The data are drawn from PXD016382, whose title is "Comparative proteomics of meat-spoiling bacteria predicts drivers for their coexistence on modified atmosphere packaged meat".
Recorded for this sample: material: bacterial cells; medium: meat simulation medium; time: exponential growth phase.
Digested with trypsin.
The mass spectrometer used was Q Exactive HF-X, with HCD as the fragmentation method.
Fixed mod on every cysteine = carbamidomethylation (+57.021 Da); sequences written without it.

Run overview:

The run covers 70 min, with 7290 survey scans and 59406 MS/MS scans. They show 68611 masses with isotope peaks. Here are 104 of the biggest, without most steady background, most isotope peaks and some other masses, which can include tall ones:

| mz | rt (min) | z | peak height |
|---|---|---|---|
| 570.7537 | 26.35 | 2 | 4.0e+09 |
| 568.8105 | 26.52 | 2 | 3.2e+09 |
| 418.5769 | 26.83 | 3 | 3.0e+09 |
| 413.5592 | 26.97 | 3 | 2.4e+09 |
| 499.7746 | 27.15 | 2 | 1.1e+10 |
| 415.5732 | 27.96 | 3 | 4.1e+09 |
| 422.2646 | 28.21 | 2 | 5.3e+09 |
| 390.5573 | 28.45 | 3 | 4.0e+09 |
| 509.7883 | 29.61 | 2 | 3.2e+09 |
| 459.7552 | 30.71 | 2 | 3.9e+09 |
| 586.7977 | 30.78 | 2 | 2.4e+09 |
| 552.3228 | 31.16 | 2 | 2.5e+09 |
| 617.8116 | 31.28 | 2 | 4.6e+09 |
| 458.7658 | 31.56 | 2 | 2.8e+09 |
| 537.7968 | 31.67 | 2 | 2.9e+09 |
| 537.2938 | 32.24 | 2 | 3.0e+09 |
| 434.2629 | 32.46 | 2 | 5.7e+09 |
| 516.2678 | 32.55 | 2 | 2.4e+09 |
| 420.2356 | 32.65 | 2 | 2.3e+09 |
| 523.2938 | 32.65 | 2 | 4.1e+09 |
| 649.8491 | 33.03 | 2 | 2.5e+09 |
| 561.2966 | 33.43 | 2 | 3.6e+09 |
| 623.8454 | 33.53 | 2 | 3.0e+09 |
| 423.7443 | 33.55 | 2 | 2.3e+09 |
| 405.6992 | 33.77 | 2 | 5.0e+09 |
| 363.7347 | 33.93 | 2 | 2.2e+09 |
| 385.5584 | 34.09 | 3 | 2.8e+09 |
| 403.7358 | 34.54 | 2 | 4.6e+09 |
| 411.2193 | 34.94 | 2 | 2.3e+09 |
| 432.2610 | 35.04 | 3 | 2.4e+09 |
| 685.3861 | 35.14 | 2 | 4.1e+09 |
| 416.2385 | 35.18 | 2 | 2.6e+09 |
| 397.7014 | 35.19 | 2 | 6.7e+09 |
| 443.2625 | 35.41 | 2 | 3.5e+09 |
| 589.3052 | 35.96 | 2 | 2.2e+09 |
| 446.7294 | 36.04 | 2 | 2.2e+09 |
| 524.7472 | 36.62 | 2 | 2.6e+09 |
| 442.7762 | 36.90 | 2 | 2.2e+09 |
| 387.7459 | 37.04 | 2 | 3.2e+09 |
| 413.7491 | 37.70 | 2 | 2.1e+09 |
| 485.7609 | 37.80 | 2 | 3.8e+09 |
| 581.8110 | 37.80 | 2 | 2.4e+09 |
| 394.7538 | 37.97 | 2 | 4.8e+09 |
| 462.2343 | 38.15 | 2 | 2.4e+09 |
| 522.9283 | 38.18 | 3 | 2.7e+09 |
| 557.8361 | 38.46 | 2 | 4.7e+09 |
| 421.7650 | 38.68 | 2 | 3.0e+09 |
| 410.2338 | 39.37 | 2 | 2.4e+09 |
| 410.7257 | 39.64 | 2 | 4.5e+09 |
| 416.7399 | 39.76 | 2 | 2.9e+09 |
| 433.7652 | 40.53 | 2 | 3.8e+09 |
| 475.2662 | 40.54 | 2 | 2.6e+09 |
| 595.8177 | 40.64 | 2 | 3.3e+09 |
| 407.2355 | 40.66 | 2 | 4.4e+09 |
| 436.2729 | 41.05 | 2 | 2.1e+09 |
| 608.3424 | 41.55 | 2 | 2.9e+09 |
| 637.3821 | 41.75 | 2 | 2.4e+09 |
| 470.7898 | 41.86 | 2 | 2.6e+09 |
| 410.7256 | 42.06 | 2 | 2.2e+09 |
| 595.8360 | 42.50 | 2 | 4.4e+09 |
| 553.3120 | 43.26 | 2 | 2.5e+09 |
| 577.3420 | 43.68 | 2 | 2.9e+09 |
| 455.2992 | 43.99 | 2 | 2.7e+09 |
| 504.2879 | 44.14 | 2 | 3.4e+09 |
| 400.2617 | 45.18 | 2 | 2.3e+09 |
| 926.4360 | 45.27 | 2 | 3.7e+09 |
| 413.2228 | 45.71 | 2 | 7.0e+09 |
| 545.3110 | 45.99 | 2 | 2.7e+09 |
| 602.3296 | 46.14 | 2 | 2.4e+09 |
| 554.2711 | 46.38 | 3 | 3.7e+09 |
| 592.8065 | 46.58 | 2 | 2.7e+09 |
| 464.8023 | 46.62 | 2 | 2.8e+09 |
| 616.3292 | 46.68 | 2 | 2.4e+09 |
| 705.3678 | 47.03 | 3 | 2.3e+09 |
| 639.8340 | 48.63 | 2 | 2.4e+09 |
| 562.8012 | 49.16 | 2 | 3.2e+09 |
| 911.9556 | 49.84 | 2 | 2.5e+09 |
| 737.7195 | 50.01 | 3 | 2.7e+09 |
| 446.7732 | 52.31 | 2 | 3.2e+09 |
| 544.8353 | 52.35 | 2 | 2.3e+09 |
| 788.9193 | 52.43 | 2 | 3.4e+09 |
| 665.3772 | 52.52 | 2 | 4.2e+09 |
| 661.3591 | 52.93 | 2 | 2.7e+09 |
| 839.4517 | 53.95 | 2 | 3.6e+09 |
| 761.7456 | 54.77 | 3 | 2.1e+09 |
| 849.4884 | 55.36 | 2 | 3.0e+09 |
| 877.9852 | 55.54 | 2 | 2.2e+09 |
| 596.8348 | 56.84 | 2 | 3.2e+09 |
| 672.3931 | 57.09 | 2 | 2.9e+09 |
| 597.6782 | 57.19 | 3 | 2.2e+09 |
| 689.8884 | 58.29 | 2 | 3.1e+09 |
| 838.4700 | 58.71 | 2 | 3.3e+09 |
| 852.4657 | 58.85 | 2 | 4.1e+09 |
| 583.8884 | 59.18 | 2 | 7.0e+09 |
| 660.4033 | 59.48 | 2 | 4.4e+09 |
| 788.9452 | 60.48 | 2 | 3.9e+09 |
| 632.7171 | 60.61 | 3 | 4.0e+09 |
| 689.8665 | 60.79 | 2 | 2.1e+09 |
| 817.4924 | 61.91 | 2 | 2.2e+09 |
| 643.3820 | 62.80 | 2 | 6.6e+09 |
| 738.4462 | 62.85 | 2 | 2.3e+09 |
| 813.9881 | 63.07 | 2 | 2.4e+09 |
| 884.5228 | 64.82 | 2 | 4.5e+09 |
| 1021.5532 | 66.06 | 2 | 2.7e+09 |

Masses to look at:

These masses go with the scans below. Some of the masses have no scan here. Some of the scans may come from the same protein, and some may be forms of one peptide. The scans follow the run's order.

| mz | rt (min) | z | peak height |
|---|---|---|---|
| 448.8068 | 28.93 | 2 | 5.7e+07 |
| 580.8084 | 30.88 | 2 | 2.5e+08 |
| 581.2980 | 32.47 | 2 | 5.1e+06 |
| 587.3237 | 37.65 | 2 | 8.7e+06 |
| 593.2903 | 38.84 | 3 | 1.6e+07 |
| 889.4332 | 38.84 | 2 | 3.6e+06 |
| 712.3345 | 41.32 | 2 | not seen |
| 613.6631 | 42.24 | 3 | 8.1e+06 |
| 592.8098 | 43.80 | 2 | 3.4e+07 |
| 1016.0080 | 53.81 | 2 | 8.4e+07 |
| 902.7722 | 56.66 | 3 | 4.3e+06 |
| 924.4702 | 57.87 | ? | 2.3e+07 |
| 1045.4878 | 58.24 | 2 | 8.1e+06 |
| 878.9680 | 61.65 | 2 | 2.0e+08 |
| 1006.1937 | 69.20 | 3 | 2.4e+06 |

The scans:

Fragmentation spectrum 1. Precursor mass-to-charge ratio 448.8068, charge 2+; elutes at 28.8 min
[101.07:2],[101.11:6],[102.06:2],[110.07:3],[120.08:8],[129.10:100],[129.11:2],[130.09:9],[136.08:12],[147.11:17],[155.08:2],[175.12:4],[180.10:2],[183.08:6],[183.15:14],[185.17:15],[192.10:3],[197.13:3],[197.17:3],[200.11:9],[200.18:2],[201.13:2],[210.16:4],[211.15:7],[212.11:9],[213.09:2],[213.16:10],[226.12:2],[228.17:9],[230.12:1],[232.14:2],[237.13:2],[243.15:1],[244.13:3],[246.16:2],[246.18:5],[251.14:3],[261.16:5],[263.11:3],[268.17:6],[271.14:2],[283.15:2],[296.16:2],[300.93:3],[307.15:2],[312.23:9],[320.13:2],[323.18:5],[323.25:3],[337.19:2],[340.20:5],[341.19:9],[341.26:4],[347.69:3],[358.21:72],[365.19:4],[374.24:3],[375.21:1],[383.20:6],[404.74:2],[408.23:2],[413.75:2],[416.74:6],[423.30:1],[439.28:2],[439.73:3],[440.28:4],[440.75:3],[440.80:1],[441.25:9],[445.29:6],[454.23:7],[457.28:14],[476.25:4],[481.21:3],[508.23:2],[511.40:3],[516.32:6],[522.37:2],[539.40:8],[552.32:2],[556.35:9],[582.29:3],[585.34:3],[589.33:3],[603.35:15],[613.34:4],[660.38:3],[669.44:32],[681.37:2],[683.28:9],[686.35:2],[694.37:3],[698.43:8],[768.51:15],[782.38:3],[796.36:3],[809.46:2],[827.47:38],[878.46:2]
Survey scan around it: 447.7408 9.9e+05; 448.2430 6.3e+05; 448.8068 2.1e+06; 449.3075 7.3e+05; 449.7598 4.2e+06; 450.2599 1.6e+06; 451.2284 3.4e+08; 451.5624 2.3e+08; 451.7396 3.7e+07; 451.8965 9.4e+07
What each peak is: 147.11 = y1; 261.16 = y2; 358.21 = y3; 457.28 = y4; 556.35 = y5; 669.44 = y6; 768.51 = y7; 228.17 = b2; 341.26 = b3; 539.40 = b5; 129.10 = y1-H2O; 130.09 = y1-NH3; 243.15 = y2-H2O; 244.13 = y2-NH3; 340.20 = y3-H2O; 341.19 = y3-NH3; 210.16 = b2-H2O; 211.15 = b2-NH3; 323.25 = b3-H2O; 423.30 = b4-NH3; 522.37 = b5-NH3; 101.11 = a1; 200.18 = a2; 511.40 = a5; 312.23 = int(VIV)
Candidate: KVIVVPNK, 0.99

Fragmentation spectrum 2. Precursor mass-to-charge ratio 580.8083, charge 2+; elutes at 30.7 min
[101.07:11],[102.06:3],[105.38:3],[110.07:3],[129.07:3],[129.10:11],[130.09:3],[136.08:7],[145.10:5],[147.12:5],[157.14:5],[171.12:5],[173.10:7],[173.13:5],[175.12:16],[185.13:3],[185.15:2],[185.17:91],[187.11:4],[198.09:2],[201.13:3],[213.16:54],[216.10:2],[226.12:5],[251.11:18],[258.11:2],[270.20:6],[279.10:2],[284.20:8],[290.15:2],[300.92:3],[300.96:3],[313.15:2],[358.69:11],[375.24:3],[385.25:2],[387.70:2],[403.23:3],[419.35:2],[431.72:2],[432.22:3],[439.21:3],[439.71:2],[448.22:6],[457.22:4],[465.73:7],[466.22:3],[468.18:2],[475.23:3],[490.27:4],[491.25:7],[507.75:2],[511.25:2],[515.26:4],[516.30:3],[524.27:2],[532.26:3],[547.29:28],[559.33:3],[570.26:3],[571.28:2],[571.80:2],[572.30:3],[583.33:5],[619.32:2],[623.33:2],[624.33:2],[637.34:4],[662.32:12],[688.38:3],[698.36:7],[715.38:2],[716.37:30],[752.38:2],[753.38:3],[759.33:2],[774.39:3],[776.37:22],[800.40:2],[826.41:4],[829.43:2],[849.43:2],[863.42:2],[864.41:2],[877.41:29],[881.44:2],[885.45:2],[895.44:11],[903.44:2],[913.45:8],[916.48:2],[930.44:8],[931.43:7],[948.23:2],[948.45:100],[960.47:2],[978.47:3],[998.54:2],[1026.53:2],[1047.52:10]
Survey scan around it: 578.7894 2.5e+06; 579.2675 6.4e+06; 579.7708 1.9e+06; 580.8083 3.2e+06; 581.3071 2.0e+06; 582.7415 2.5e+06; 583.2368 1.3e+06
What each peak is: 175.12 = y1; 290.15 = y2; 403.23 = y3; 490.27 = y4; 547.29 = y5; 662.32 = y6; 776.37 = y7; 877.41 = y8; 439.21 = y8²⁺; 948.45 = y9; 1047.52 = y10; 524.27 = y10²⁺; 213.16 = b2; 284.20 = b3; 385.25 = b4; 759.33 = y7-NH3; 930.44 = y9-H2O; 931.43 = y9-NH3; 465.73 = y9-H2O²⁺; 515.26 = y10-H2O²⁺; 185.17 = a2; 571.80 = prec-H2O²⁺; 572.30 = prec-NH3²⁺; 145.10 = int(AT-CO); 171.12 = int(VA); 173.10 = int(AT); 173.13 = int(SL-CO); 198.09 = int(TN-H2O); 201.13 = int(SL); 216.10 = int(TN)
Candidate: IVATNDGSLDR, 0.99

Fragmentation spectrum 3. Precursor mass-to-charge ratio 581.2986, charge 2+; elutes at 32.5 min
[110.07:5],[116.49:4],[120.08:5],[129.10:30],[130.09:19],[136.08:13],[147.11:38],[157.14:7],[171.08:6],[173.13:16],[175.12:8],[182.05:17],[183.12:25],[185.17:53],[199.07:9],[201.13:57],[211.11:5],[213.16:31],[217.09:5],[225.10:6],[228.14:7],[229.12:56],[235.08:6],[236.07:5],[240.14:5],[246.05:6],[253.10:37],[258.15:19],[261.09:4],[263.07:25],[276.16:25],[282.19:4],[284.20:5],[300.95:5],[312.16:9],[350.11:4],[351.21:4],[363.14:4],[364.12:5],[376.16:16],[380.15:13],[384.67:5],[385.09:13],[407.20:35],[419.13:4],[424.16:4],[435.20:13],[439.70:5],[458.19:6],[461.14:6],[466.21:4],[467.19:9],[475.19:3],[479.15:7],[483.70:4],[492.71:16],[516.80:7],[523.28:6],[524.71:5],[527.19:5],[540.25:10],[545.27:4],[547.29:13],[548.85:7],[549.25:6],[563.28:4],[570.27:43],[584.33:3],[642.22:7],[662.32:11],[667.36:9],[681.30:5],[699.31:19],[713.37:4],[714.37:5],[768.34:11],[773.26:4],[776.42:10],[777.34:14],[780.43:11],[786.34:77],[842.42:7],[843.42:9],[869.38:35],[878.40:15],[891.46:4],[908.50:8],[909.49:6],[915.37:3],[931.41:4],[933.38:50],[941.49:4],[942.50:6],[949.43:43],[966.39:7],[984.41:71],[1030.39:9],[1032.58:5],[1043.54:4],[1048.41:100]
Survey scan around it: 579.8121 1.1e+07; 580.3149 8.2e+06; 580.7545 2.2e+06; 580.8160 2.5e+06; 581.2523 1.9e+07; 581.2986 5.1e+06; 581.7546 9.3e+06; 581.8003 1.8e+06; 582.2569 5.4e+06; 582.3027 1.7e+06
Compared with scan 2, this peptide measures about 0.98 Da heavier. Recurring here: scan 2's b2, b3, y1, y5 and y6. Shifted by that mass, divided by the ion's charge: that scan's y8 to 878.40, y8²⁺ to 439.70, y9 to 949.43.
What each peak is: 175.12 = y1; 547.29 = y5; 662.32 = y6; 878.40 = y8; 439.70 = y8²⁺; 949.43 = y9; 213.16 = b2; 284.20 = b3; 466.21 = y9-H2O²⁺; 185.17 = a2
Candidate: IVATN(+0.98)DGSLDR, 0.75

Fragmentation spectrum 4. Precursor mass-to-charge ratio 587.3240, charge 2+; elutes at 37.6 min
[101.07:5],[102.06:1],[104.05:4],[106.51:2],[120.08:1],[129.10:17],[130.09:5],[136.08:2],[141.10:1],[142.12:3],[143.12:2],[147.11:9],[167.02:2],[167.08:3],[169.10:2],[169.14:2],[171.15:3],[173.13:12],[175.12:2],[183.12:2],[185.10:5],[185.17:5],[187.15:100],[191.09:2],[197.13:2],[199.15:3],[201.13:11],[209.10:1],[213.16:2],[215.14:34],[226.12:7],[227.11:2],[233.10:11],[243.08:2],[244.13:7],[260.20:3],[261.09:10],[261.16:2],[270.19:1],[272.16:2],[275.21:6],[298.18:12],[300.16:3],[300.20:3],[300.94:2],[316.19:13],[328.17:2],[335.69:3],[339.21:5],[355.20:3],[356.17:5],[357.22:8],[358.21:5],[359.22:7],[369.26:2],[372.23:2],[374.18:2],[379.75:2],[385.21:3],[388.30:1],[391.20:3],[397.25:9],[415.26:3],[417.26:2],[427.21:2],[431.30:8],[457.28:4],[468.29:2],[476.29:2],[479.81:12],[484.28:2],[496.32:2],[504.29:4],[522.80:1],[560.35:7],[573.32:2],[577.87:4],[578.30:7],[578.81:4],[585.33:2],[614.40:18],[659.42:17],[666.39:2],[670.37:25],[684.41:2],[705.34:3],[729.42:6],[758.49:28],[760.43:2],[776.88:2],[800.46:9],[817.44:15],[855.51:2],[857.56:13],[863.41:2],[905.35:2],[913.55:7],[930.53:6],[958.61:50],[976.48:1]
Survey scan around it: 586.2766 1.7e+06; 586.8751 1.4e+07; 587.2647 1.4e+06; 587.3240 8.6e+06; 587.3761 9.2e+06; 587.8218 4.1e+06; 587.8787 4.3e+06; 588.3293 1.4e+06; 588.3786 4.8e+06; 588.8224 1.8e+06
What each peak is: 147.11 = y1; 260.20 = y2; 388.30 = y3; 614.40 = y5; 729.42 = y6; 800.46 = y7; 913.55 = y8; 457.28 = y8²⁺; 522.80 = y9²⁺; 261.09 = b2; 374.18 = b3; 129.10 = y1-H2O; 130.09 = y1-NH3; 243.08 = b2-H2O; 356.17 = b3-H2O; 427.21 = b4-H2O; 102.06 = a1; 233.10 = a2; 104.05 = immonium M
Candidate: EMLADPEKLK, 0.99
Likely co-fragmented peptide: TITVVVEGVKK, charge 2, m/z 586.88; its peaks: 215.14 = b2; 275.21 = y2; 316.19 = b3; 415.26 = b4; 431.30 = y4; 560.35 = y5; 659.42 = y6; 758.49 = y7; 857.56 = y8; 958.61 = y9

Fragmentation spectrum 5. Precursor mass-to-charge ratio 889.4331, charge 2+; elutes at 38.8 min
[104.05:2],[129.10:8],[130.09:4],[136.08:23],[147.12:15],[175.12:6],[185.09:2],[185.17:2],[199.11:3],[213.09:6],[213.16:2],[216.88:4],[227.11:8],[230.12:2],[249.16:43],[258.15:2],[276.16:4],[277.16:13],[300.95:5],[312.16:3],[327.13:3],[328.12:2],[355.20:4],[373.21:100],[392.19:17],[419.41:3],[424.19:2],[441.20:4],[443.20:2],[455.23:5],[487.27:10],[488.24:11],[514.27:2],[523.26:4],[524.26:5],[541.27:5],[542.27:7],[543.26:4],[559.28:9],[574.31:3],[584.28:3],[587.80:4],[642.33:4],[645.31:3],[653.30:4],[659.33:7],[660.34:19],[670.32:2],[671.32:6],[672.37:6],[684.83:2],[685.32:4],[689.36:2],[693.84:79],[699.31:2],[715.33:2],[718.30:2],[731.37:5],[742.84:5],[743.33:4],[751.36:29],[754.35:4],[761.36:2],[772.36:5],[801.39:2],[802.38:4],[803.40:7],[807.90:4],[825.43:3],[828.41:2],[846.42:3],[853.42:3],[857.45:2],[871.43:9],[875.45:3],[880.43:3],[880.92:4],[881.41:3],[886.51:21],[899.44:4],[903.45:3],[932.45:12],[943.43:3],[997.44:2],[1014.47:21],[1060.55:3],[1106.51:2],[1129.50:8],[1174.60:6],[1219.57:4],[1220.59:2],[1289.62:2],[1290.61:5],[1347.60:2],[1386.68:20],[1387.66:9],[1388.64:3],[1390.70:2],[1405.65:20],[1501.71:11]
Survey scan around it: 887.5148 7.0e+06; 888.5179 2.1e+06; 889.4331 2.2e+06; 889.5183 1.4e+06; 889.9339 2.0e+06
What each peak is: 147.12 = y1; 276.16 = y2; 373.21 = y3; 488.24 = y4; 559.28 = y5; 672.37 = y6; 803.40 = y7; 932.45 = y8; 1060.55 = y9; 1174.60 = y10; 587.80 = y10²⁺; 1289.62 = y11; 645.31 = y11²⁺; 1386.68 = y12; 693.84 = y12²⁺; 1501.71 = y13; 751.36 = y13²⁺; 807.90 = y14²⁺; 277.16 = b2; 392.19 = b3; 718.30 = b6; 846.42 = b7; 1106.51 = b9; 1219.57 = b10; 1290.61 = b11; 1405.65 = b12; 129.10 = y1-H2O; 130.09 = y1-NH3; 258.15 = y2-H2O; 355.20 = y3-H2O; 541.27 = y5-H2O; 684.83 = y12-H2O²⁺; 685.32 = y12-NH3²⁺; 828.41 = b7-H2O; 1388.64 = b12-NH3; 742.84 = b13-H2O²⁺; 743.33 = b13-NH3²⁺; 249.16 = a2; 880.43 = prec-H2O²⁺; 880.92 = prec-NH3²⁺; 185.09 = int(DP-CO); 199.11 = int(PE-CO); 213.09 = int(DP); 227.11 = int(PE); 327.13 = int(PDN); 328.12 = int(DPD); 441.20 = int(IDPD); 455.23 = int(PDNK); 584.28 = int(PDNKE); 104.05 = immonium M; 136.08 = immonium Y
Candidate: YIDPDNKEMLADPEK, 0.99

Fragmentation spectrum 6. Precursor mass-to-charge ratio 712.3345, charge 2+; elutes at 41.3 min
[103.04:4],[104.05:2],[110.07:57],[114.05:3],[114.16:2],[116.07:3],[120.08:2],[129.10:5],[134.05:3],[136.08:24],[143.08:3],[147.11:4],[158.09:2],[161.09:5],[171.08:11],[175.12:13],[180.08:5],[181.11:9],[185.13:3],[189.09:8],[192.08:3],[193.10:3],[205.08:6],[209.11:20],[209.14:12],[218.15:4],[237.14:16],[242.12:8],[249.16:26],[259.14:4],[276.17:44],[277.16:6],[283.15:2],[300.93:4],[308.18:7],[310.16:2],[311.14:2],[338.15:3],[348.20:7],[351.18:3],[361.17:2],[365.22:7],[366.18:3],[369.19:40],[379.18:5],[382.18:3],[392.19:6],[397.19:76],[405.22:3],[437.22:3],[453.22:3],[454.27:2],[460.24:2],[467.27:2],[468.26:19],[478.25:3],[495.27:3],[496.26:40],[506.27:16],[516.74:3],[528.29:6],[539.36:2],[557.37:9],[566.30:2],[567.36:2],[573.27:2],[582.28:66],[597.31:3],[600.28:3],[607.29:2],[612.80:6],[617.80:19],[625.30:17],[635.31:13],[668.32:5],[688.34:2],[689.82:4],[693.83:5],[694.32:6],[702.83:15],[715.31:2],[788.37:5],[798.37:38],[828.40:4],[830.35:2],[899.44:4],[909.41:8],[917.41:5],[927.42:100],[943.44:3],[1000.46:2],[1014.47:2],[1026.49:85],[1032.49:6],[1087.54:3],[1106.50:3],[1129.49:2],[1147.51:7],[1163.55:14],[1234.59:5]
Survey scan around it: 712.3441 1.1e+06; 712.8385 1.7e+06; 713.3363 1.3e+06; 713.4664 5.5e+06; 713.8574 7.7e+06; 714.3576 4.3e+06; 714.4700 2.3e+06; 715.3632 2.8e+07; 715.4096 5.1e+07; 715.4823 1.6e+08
What each peak is: 134.05 = y1; 205.08 = y2; 1032.49 = y9; 516.74 = y9²⁺; 1147.51 = y10; 277.16 = b2; 392.19 = b3; 1106.50 = b9; 688.34 = y6-H2O; 917.41 = y8-H2O; 1014.47 = y9-H2O; 1129.49 = y10-H2O; 259.14 = b2-H2O; 828.40 = b7-H2O; 249.16 = a2; 104.05 = immonium M; 136.08 = immonium Y
Candidate: YIDPDNKEMLAD, 0.40

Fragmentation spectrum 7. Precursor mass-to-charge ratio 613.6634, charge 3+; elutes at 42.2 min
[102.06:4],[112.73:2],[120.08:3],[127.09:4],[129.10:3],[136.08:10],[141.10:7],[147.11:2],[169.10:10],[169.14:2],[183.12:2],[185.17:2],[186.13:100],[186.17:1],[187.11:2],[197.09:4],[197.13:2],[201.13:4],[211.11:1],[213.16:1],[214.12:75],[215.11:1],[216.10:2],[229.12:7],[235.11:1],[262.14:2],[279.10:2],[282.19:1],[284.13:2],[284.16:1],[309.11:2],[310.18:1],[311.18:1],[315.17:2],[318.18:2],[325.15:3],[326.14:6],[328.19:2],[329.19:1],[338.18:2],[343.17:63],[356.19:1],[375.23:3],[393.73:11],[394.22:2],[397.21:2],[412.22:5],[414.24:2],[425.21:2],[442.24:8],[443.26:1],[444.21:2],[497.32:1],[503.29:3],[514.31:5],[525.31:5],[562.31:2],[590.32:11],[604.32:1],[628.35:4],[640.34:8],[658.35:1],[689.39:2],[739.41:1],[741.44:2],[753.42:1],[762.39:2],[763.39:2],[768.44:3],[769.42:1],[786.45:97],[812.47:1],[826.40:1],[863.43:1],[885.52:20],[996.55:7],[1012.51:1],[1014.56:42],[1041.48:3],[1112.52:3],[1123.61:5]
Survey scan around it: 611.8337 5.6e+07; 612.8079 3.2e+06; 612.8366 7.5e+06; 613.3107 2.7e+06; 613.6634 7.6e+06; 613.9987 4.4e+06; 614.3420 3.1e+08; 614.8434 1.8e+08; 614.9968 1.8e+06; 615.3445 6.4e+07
What each peak is: 147.11 = y1; 318.18 = y3; 514.31 = y5; 628.35 = y6; 741.44 = y7; 812.47 = y8; 863.43 = b9; 129.10 = y1-H2O; 186.13 = y2-H2O; 187.11 = y2-NH3; 102.06 = a1; 120.08 = immonium F; 136.08 = immonium Y
Candidate: EKTGAFTGAYAINPVNGK isolated at M+1, 0.75

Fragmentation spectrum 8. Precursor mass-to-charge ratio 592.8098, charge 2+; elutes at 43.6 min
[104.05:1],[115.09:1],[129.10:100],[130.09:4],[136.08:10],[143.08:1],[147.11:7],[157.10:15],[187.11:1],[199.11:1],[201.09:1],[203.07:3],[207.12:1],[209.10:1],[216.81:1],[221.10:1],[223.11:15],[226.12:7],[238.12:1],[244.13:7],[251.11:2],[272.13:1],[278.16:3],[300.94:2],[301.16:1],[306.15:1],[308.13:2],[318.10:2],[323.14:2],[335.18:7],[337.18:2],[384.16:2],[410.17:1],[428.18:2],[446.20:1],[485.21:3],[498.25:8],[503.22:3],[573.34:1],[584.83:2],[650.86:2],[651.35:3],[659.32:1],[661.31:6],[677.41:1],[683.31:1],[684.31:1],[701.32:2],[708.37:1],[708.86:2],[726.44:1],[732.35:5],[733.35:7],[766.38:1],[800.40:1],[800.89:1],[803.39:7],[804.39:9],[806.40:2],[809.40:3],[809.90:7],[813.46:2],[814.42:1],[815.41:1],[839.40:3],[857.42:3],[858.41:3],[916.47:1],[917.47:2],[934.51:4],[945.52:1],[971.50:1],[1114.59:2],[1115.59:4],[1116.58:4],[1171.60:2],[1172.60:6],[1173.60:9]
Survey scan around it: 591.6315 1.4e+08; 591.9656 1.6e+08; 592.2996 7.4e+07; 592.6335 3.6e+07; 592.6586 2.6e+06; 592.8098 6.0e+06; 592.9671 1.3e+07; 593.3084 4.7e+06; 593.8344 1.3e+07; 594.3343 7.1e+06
What each peak is: 147.11 = y1; 677.41 = y6; 934.51 = y9; 251.11 = b2; 308.13 = b3; 129.10 = y1-H2O; 130.09 = y1-NH3; 223.11 = a2; 136.08 = immonium Y
Candidate: SYGAEVNFAVK, 0.90
Likely co-fragmented peptide: GVSDDKGPTIAAYYGMK, charge 3, m/z 591.63; its peaks: 157.10 = b2; 244.13 = b3; 278.16 = y2; 335.18 = y3; 498.25 = y4; 661.31 = y5; 732.35 = y6; 803.39 = y7; 857.42 = b9; 916.47 = y8; 1171.60 = y11

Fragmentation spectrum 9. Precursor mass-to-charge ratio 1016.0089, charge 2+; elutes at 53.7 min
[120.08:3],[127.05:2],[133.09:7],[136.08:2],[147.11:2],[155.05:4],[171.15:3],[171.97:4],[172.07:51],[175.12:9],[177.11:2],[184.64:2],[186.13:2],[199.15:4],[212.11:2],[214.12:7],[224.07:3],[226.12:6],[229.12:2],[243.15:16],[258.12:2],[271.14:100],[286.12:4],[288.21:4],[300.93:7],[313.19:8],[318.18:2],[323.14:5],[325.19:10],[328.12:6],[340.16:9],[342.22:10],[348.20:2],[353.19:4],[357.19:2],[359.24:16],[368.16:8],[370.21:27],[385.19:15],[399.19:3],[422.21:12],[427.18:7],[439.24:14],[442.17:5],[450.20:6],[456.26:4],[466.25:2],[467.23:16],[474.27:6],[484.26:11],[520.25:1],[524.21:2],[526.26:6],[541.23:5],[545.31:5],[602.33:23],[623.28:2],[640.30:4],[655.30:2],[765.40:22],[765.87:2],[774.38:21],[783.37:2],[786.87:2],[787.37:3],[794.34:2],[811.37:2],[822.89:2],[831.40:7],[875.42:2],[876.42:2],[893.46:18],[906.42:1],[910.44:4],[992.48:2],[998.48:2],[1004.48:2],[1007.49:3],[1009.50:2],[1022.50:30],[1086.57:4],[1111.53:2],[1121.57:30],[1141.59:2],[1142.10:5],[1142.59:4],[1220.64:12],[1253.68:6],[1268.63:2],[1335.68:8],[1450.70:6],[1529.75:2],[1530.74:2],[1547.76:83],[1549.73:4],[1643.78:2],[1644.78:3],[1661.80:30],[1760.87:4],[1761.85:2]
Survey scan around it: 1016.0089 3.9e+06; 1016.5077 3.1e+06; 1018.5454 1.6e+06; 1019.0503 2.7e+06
What each peak is: 175.12 = y1; 288.21 = y2; 359.24 = y3; 474.27 = y4; 545.31 = y5; 602.33 = y6; 765.40 = y7; 893.46 = y8; 1022.50 = y9; 1121.57 = y10; 1220.64 = y11; 1335.68 = y12; 1450.70 = y13; 1547.76 = y14; 774.38 = y14²⁺; 1661.80 = y15; 831.40 = y15²⁺; 1760.87 = y16; 172.07 = b2; 271.14 = b3; 370.21 = b4; 484.26 = b5; 811.37 = b8; 910.44 = b9; 1009.50 = b10; 342.22 = y3-NH3; 456.26 = y4-H2O; 1004.48 = y9-H2O; 1529.75 = y14-H2O; 1530.74 = y14-NH3; 765.87 = y14-NH3²⁺; 1643.78 = y15-H2O; 1644.78 = y15-NH3; 822.89 = y15-NH3²⁺; 155.05 = b2-NH3; 353.19 = b4-NH3; 466.25 = b5-H2O; 467.23 = b5-NH3; 794.34 = b8-NH3; 992.48 = b10-NH3; 243.15 = a3; 783.37 = a8; 1007.49 = prec-NH3²⁺; 171.15 = int(VV-CO); 186.13 = int(NV-CO); 199.15 = int(VV); 212.11 = int(NP); 214.12 = int(NV); 229.12 = int(VE); 313.19 = int(NVV); 328.12 = int(PDD); 442.17 = int(NPDD); 520.25 = int(VEQY); 526.26 = int(PDDVV); 655.30 = int(PDDVVE); 136.08 = immonium Y
Candidate: GNVVNPDDVVEQYGADALR, 0.99

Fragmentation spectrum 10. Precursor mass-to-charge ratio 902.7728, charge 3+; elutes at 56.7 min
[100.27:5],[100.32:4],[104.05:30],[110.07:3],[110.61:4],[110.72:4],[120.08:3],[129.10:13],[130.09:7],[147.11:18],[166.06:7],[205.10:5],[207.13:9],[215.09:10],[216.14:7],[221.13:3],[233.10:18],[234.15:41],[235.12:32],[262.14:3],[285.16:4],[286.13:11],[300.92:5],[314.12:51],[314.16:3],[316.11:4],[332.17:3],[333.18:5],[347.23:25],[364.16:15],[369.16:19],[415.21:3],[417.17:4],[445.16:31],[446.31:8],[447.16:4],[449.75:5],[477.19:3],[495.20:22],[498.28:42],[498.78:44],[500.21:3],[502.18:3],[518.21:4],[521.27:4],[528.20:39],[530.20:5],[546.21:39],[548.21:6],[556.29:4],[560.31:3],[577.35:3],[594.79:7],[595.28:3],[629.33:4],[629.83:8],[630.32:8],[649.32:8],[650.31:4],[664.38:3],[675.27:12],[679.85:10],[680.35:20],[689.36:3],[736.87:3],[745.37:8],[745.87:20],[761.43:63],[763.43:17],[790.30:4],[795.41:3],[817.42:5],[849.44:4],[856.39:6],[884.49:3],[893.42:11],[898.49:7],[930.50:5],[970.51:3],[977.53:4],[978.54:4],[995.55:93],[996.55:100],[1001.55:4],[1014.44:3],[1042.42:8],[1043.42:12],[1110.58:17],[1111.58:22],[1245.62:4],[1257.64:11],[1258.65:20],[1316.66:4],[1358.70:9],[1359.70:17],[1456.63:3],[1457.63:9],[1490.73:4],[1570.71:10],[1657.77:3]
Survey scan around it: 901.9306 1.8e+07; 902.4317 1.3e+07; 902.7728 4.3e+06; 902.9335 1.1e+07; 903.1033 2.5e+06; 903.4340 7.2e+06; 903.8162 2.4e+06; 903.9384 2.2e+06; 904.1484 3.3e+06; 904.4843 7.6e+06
What each peak is: 147.11 = y1; 262.14 = y2; 333.18 = y3; 560.31 = y5; 689.36 = y6; 817.42 = y7; 930.50 = y8; 1001.55 = y9; 1245.62 = y11; 1316.66 = y12; 285.16 = b3; 970.51 = b9; 521.27 = b10²⁺; 594.79 = b11²⁺; 630.32 = b12²⁺; 129.10 = y1-H2O; 130.09 = y1-NH3; 650.31 = y12-NH3²⁺; 104.05 = immonium M
Candidate: NGLAKDELEAM(+15.99)AMADEAIQENIADK, 0.90

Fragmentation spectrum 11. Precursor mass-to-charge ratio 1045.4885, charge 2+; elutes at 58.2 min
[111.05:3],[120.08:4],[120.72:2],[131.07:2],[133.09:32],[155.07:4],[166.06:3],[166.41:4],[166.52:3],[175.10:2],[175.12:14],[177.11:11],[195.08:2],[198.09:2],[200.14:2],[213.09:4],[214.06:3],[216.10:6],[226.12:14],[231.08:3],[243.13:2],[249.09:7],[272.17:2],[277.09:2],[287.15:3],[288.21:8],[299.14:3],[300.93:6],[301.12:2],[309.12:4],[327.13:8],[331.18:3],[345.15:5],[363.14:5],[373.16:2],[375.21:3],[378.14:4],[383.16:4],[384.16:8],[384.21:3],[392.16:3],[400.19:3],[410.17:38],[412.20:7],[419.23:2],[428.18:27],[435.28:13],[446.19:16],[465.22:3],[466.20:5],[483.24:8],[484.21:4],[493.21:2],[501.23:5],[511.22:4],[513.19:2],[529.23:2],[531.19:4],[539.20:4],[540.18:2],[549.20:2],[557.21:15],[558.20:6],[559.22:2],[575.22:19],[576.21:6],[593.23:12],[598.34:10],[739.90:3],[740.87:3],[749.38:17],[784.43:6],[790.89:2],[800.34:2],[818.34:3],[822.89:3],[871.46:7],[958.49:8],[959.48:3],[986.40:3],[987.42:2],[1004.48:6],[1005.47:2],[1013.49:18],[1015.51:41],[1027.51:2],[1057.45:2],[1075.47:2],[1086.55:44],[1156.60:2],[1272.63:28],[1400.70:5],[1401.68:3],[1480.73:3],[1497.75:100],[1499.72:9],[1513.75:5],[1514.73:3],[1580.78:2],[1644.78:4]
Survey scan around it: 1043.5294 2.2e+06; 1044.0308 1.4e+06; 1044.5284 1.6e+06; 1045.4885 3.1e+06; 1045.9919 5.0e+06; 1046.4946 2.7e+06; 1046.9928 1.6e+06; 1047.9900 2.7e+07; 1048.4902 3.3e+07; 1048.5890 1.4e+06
What each peak is: 175.12 = y1; 288.21 = y2; 435.28 = y3; 598.34 = y4; 784.43 = y5; 871.46 = y6; 958.49 = y7; 1015.51 = y8; 1086.55 = y9; 1272.63 = y10; 1400.70 = y11; 1497.75 = y12; 749.38 = y12²⁺; 1644.78 = y13; 822.89 = y13²⁺; 345.15 = b3; 446.19 = b4; 593.23 = b5; 818.34 = b7; 1075.47 = b9; 1480.73 = y12-NH3; 740.87 = y12-NH3²⁺; 1580.78 = y13-CH4SO; 790.89 = y13-CH4SO²⁺; 213.09 = b2-H2O; 327.13 = b3-H2O; 428.18 = b4-H2O; 529.23 = b5-CH4SO; 575.22 = b5-H2O; 800.34 = b7-H2O; 1057.45 = b9-H2O; 1013.49 = prec-CH4SO²⁺; 198.09 = int(TN-H2O); 216.10 = int(TN); 226.12 = int(PQ); 249.09 = int(TM(+15.99)); 363.14 = int(NTM(+15.99)); 373.16 = int(M(+15.99)PQ); 412.20 = int(PQW); 120.08 = immonium F
Candidate: ETNTM(+15.99)PQWAGSSWYFLR, 0.99

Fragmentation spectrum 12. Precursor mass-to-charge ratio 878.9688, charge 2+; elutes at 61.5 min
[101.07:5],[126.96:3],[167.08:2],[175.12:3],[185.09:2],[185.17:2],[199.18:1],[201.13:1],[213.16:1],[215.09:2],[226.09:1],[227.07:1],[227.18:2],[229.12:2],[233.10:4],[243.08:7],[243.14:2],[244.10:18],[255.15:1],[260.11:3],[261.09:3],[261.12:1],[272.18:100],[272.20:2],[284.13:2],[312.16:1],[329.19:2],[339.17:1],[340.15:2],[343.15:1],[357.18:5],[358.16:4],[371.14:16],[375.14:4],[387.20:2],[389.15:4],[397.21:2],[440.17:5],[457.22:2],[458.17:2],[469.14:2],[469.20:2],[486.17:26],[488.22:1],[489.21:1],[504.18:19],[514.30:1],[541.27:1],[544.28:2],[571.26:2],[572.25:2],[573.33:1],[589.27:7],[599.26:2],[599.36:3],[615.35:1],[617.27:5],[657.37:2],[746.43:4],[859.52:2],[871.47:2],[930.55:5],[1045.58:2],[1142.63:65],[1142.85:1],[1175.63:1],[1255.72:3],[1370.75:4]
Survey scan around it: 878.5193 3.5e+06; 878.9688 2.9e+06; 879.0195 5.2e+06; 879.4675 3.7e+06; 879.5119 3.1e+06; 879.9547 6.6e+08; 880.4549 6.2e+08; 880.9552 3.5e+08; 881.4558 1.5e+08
What each peak is: 573.33 = y5; 213.16 = b2; 185.17 = a2
Candidate: LVDDLDLVDWPESIK, 0.60

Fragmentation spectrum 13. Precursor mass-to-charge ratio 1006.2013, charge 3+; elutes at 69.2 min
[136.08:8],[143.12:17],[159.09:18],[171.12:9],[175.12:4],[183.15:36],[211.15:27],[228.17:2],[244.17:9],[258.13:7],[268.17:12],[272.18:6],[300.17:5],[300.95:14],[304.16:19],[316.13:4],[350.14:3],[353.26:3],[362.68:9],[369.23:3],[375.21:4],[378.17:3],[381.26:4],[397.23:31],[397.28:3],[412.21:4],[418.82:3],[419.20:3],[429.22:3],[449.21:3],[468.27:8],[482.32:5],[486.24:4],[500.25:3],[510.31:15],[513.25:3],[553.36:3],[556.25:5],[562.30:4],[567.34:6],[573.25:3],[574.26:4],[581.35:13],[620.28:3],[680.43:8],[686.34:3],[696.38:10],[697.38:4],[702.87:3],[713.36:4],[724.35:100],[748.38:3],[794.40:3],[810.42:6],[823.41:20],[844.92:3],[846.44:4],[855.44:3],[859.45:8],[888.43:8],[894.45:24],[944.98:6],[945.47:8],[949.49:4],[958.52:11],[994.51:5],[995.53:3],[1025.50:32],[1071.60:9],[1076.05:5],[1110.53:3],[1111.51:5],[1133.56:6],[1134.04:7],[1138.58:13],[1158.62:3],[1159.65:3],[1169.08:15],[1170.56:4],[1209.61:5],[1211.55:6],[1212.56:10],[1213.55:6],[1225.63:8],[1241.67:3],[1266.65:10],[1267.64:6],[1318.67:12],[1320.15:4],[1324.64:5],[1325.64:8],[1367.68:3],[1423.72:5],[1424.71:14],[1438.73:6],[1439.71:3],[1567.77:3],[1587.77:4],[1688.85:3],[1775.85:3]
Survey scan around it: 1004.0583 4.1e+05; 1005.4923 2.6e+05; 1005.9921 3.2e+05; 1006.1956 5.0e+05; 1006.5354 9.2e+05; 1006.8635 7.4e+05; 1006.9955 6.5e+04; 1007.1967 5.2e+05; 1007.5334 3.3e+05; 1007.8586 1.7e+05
What each peak is: 175.12 = y1; 304.16 = y2; 419.20 = y3; 556.25 = y4; 724.35 = y6; 362.68 = y6²⁺; 823.41 = y7; 412.21 = y7²⁺; 894.45 = y8; 1025.50 = y9; 513.25 = y9²⁺; 1138.58 = y10; 1209.61 = y11; 1266.65 = y12; 1367.68 = y13; 1424.71 = y14; 1587.77 = y15; 794.40 = y15²⁺; 1688.85 = y16; 844.92 = y16²⁺; 1775.85 = y17; 888.43 = y17²⁺; 944.98 = y18²⁺; 994.51 = y19²⁺; 1076.05 = y20²⁺; 1133.56 = y21²⁺; 1169.08 = y22²⁺; 1225.63 = y23²⁺; 1318.67 = y24²⁺; 1423.72 = y26²⁺; 949.49 = y26³⁺; 171.12 = b2; 268.17 = b3; 381.26 = b4; 567.34 = b5; 680.43 = b6; 143.12 = a2; 353.26 = a4; 183.15 = int(PI-CO); 211.15 = int(PI); 272.18 = int(IW-CO); 300.17 = int(IW); 350.14 = int(ADY); 378.17 = int(DYV); 397.23 = int(PIW); 449.21 = int(ADYV); 486.24 = int(WIAD); 510.31 = int(PIWI); 581.35 = int(PIWIA); 696.38 = int(PIWIAD); 136.08 = immonium Y; 159.09 = immonium W; 945.47 = y18²⁺ iso1
Candidate: AVPIWIADYVLSTYGTGAIMAVPAHDER, 0.90

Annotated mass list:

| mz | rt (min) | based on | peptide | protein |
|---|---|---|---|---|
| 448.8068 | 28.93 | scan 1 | KVIVVPNK | leuS |
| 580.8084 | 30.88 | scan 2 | IVATNDGSLDR | leuS |
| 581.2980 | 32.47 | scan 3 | IVATN(+0.98)DGSLDR (uncertain) | leuS, if the peptide is right |
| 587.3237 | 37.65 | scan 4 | EMLADPEKLK | leuS |
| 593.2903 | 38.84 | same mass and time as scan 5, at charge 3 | YIDPDNKEMLADPEK | leuS |
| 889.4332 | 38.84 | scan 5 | YIDPDNKEMLADPEK | leuS |
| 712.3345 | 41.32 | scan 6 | YIDPDNKEMLAD (only a guess) | leuS, if the peptide is right |
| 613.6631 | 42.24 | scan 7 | EKTGAFTGAYAINPVNGK isolated at M+1 (uncertain) | leuS, if the peptide is right |
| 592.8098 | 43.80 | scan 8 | SYGAEVNFAVK | leuS |
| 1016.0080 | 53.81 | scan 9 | GNVVNPDDVVEQYGADALR | leuS |
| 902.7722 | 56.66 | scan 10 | NGLAKDELEAM(+15.99)AMADEAIQENIADK | leuS |
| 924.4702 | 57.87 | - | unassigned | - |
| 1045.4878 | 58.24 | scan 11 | ETNTM(+15.99)PQWAGSSWYFLR | leuS |
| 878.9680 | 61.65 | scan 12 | LVDDLDLVDWPESIK (uncertain) | leuS, if the peptide is right |
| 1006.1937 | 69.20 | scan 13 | AVPIWIADYVLSTYGTGAIMAVPAHDER | leuS |

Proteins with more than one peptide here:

- Scans 1, 2, 4, 5, 8, 9, 10, 11 and 13: 9 peptides of Leucine--tRNA ligase (leuS, A0A1D2L472). These scans cover residues 225-235, 317-344, 486-519, 582-600, 646-656, 763-787 and 791-798 of its 805 residues. Scans 3, 6, 7 and 12 may belong here too.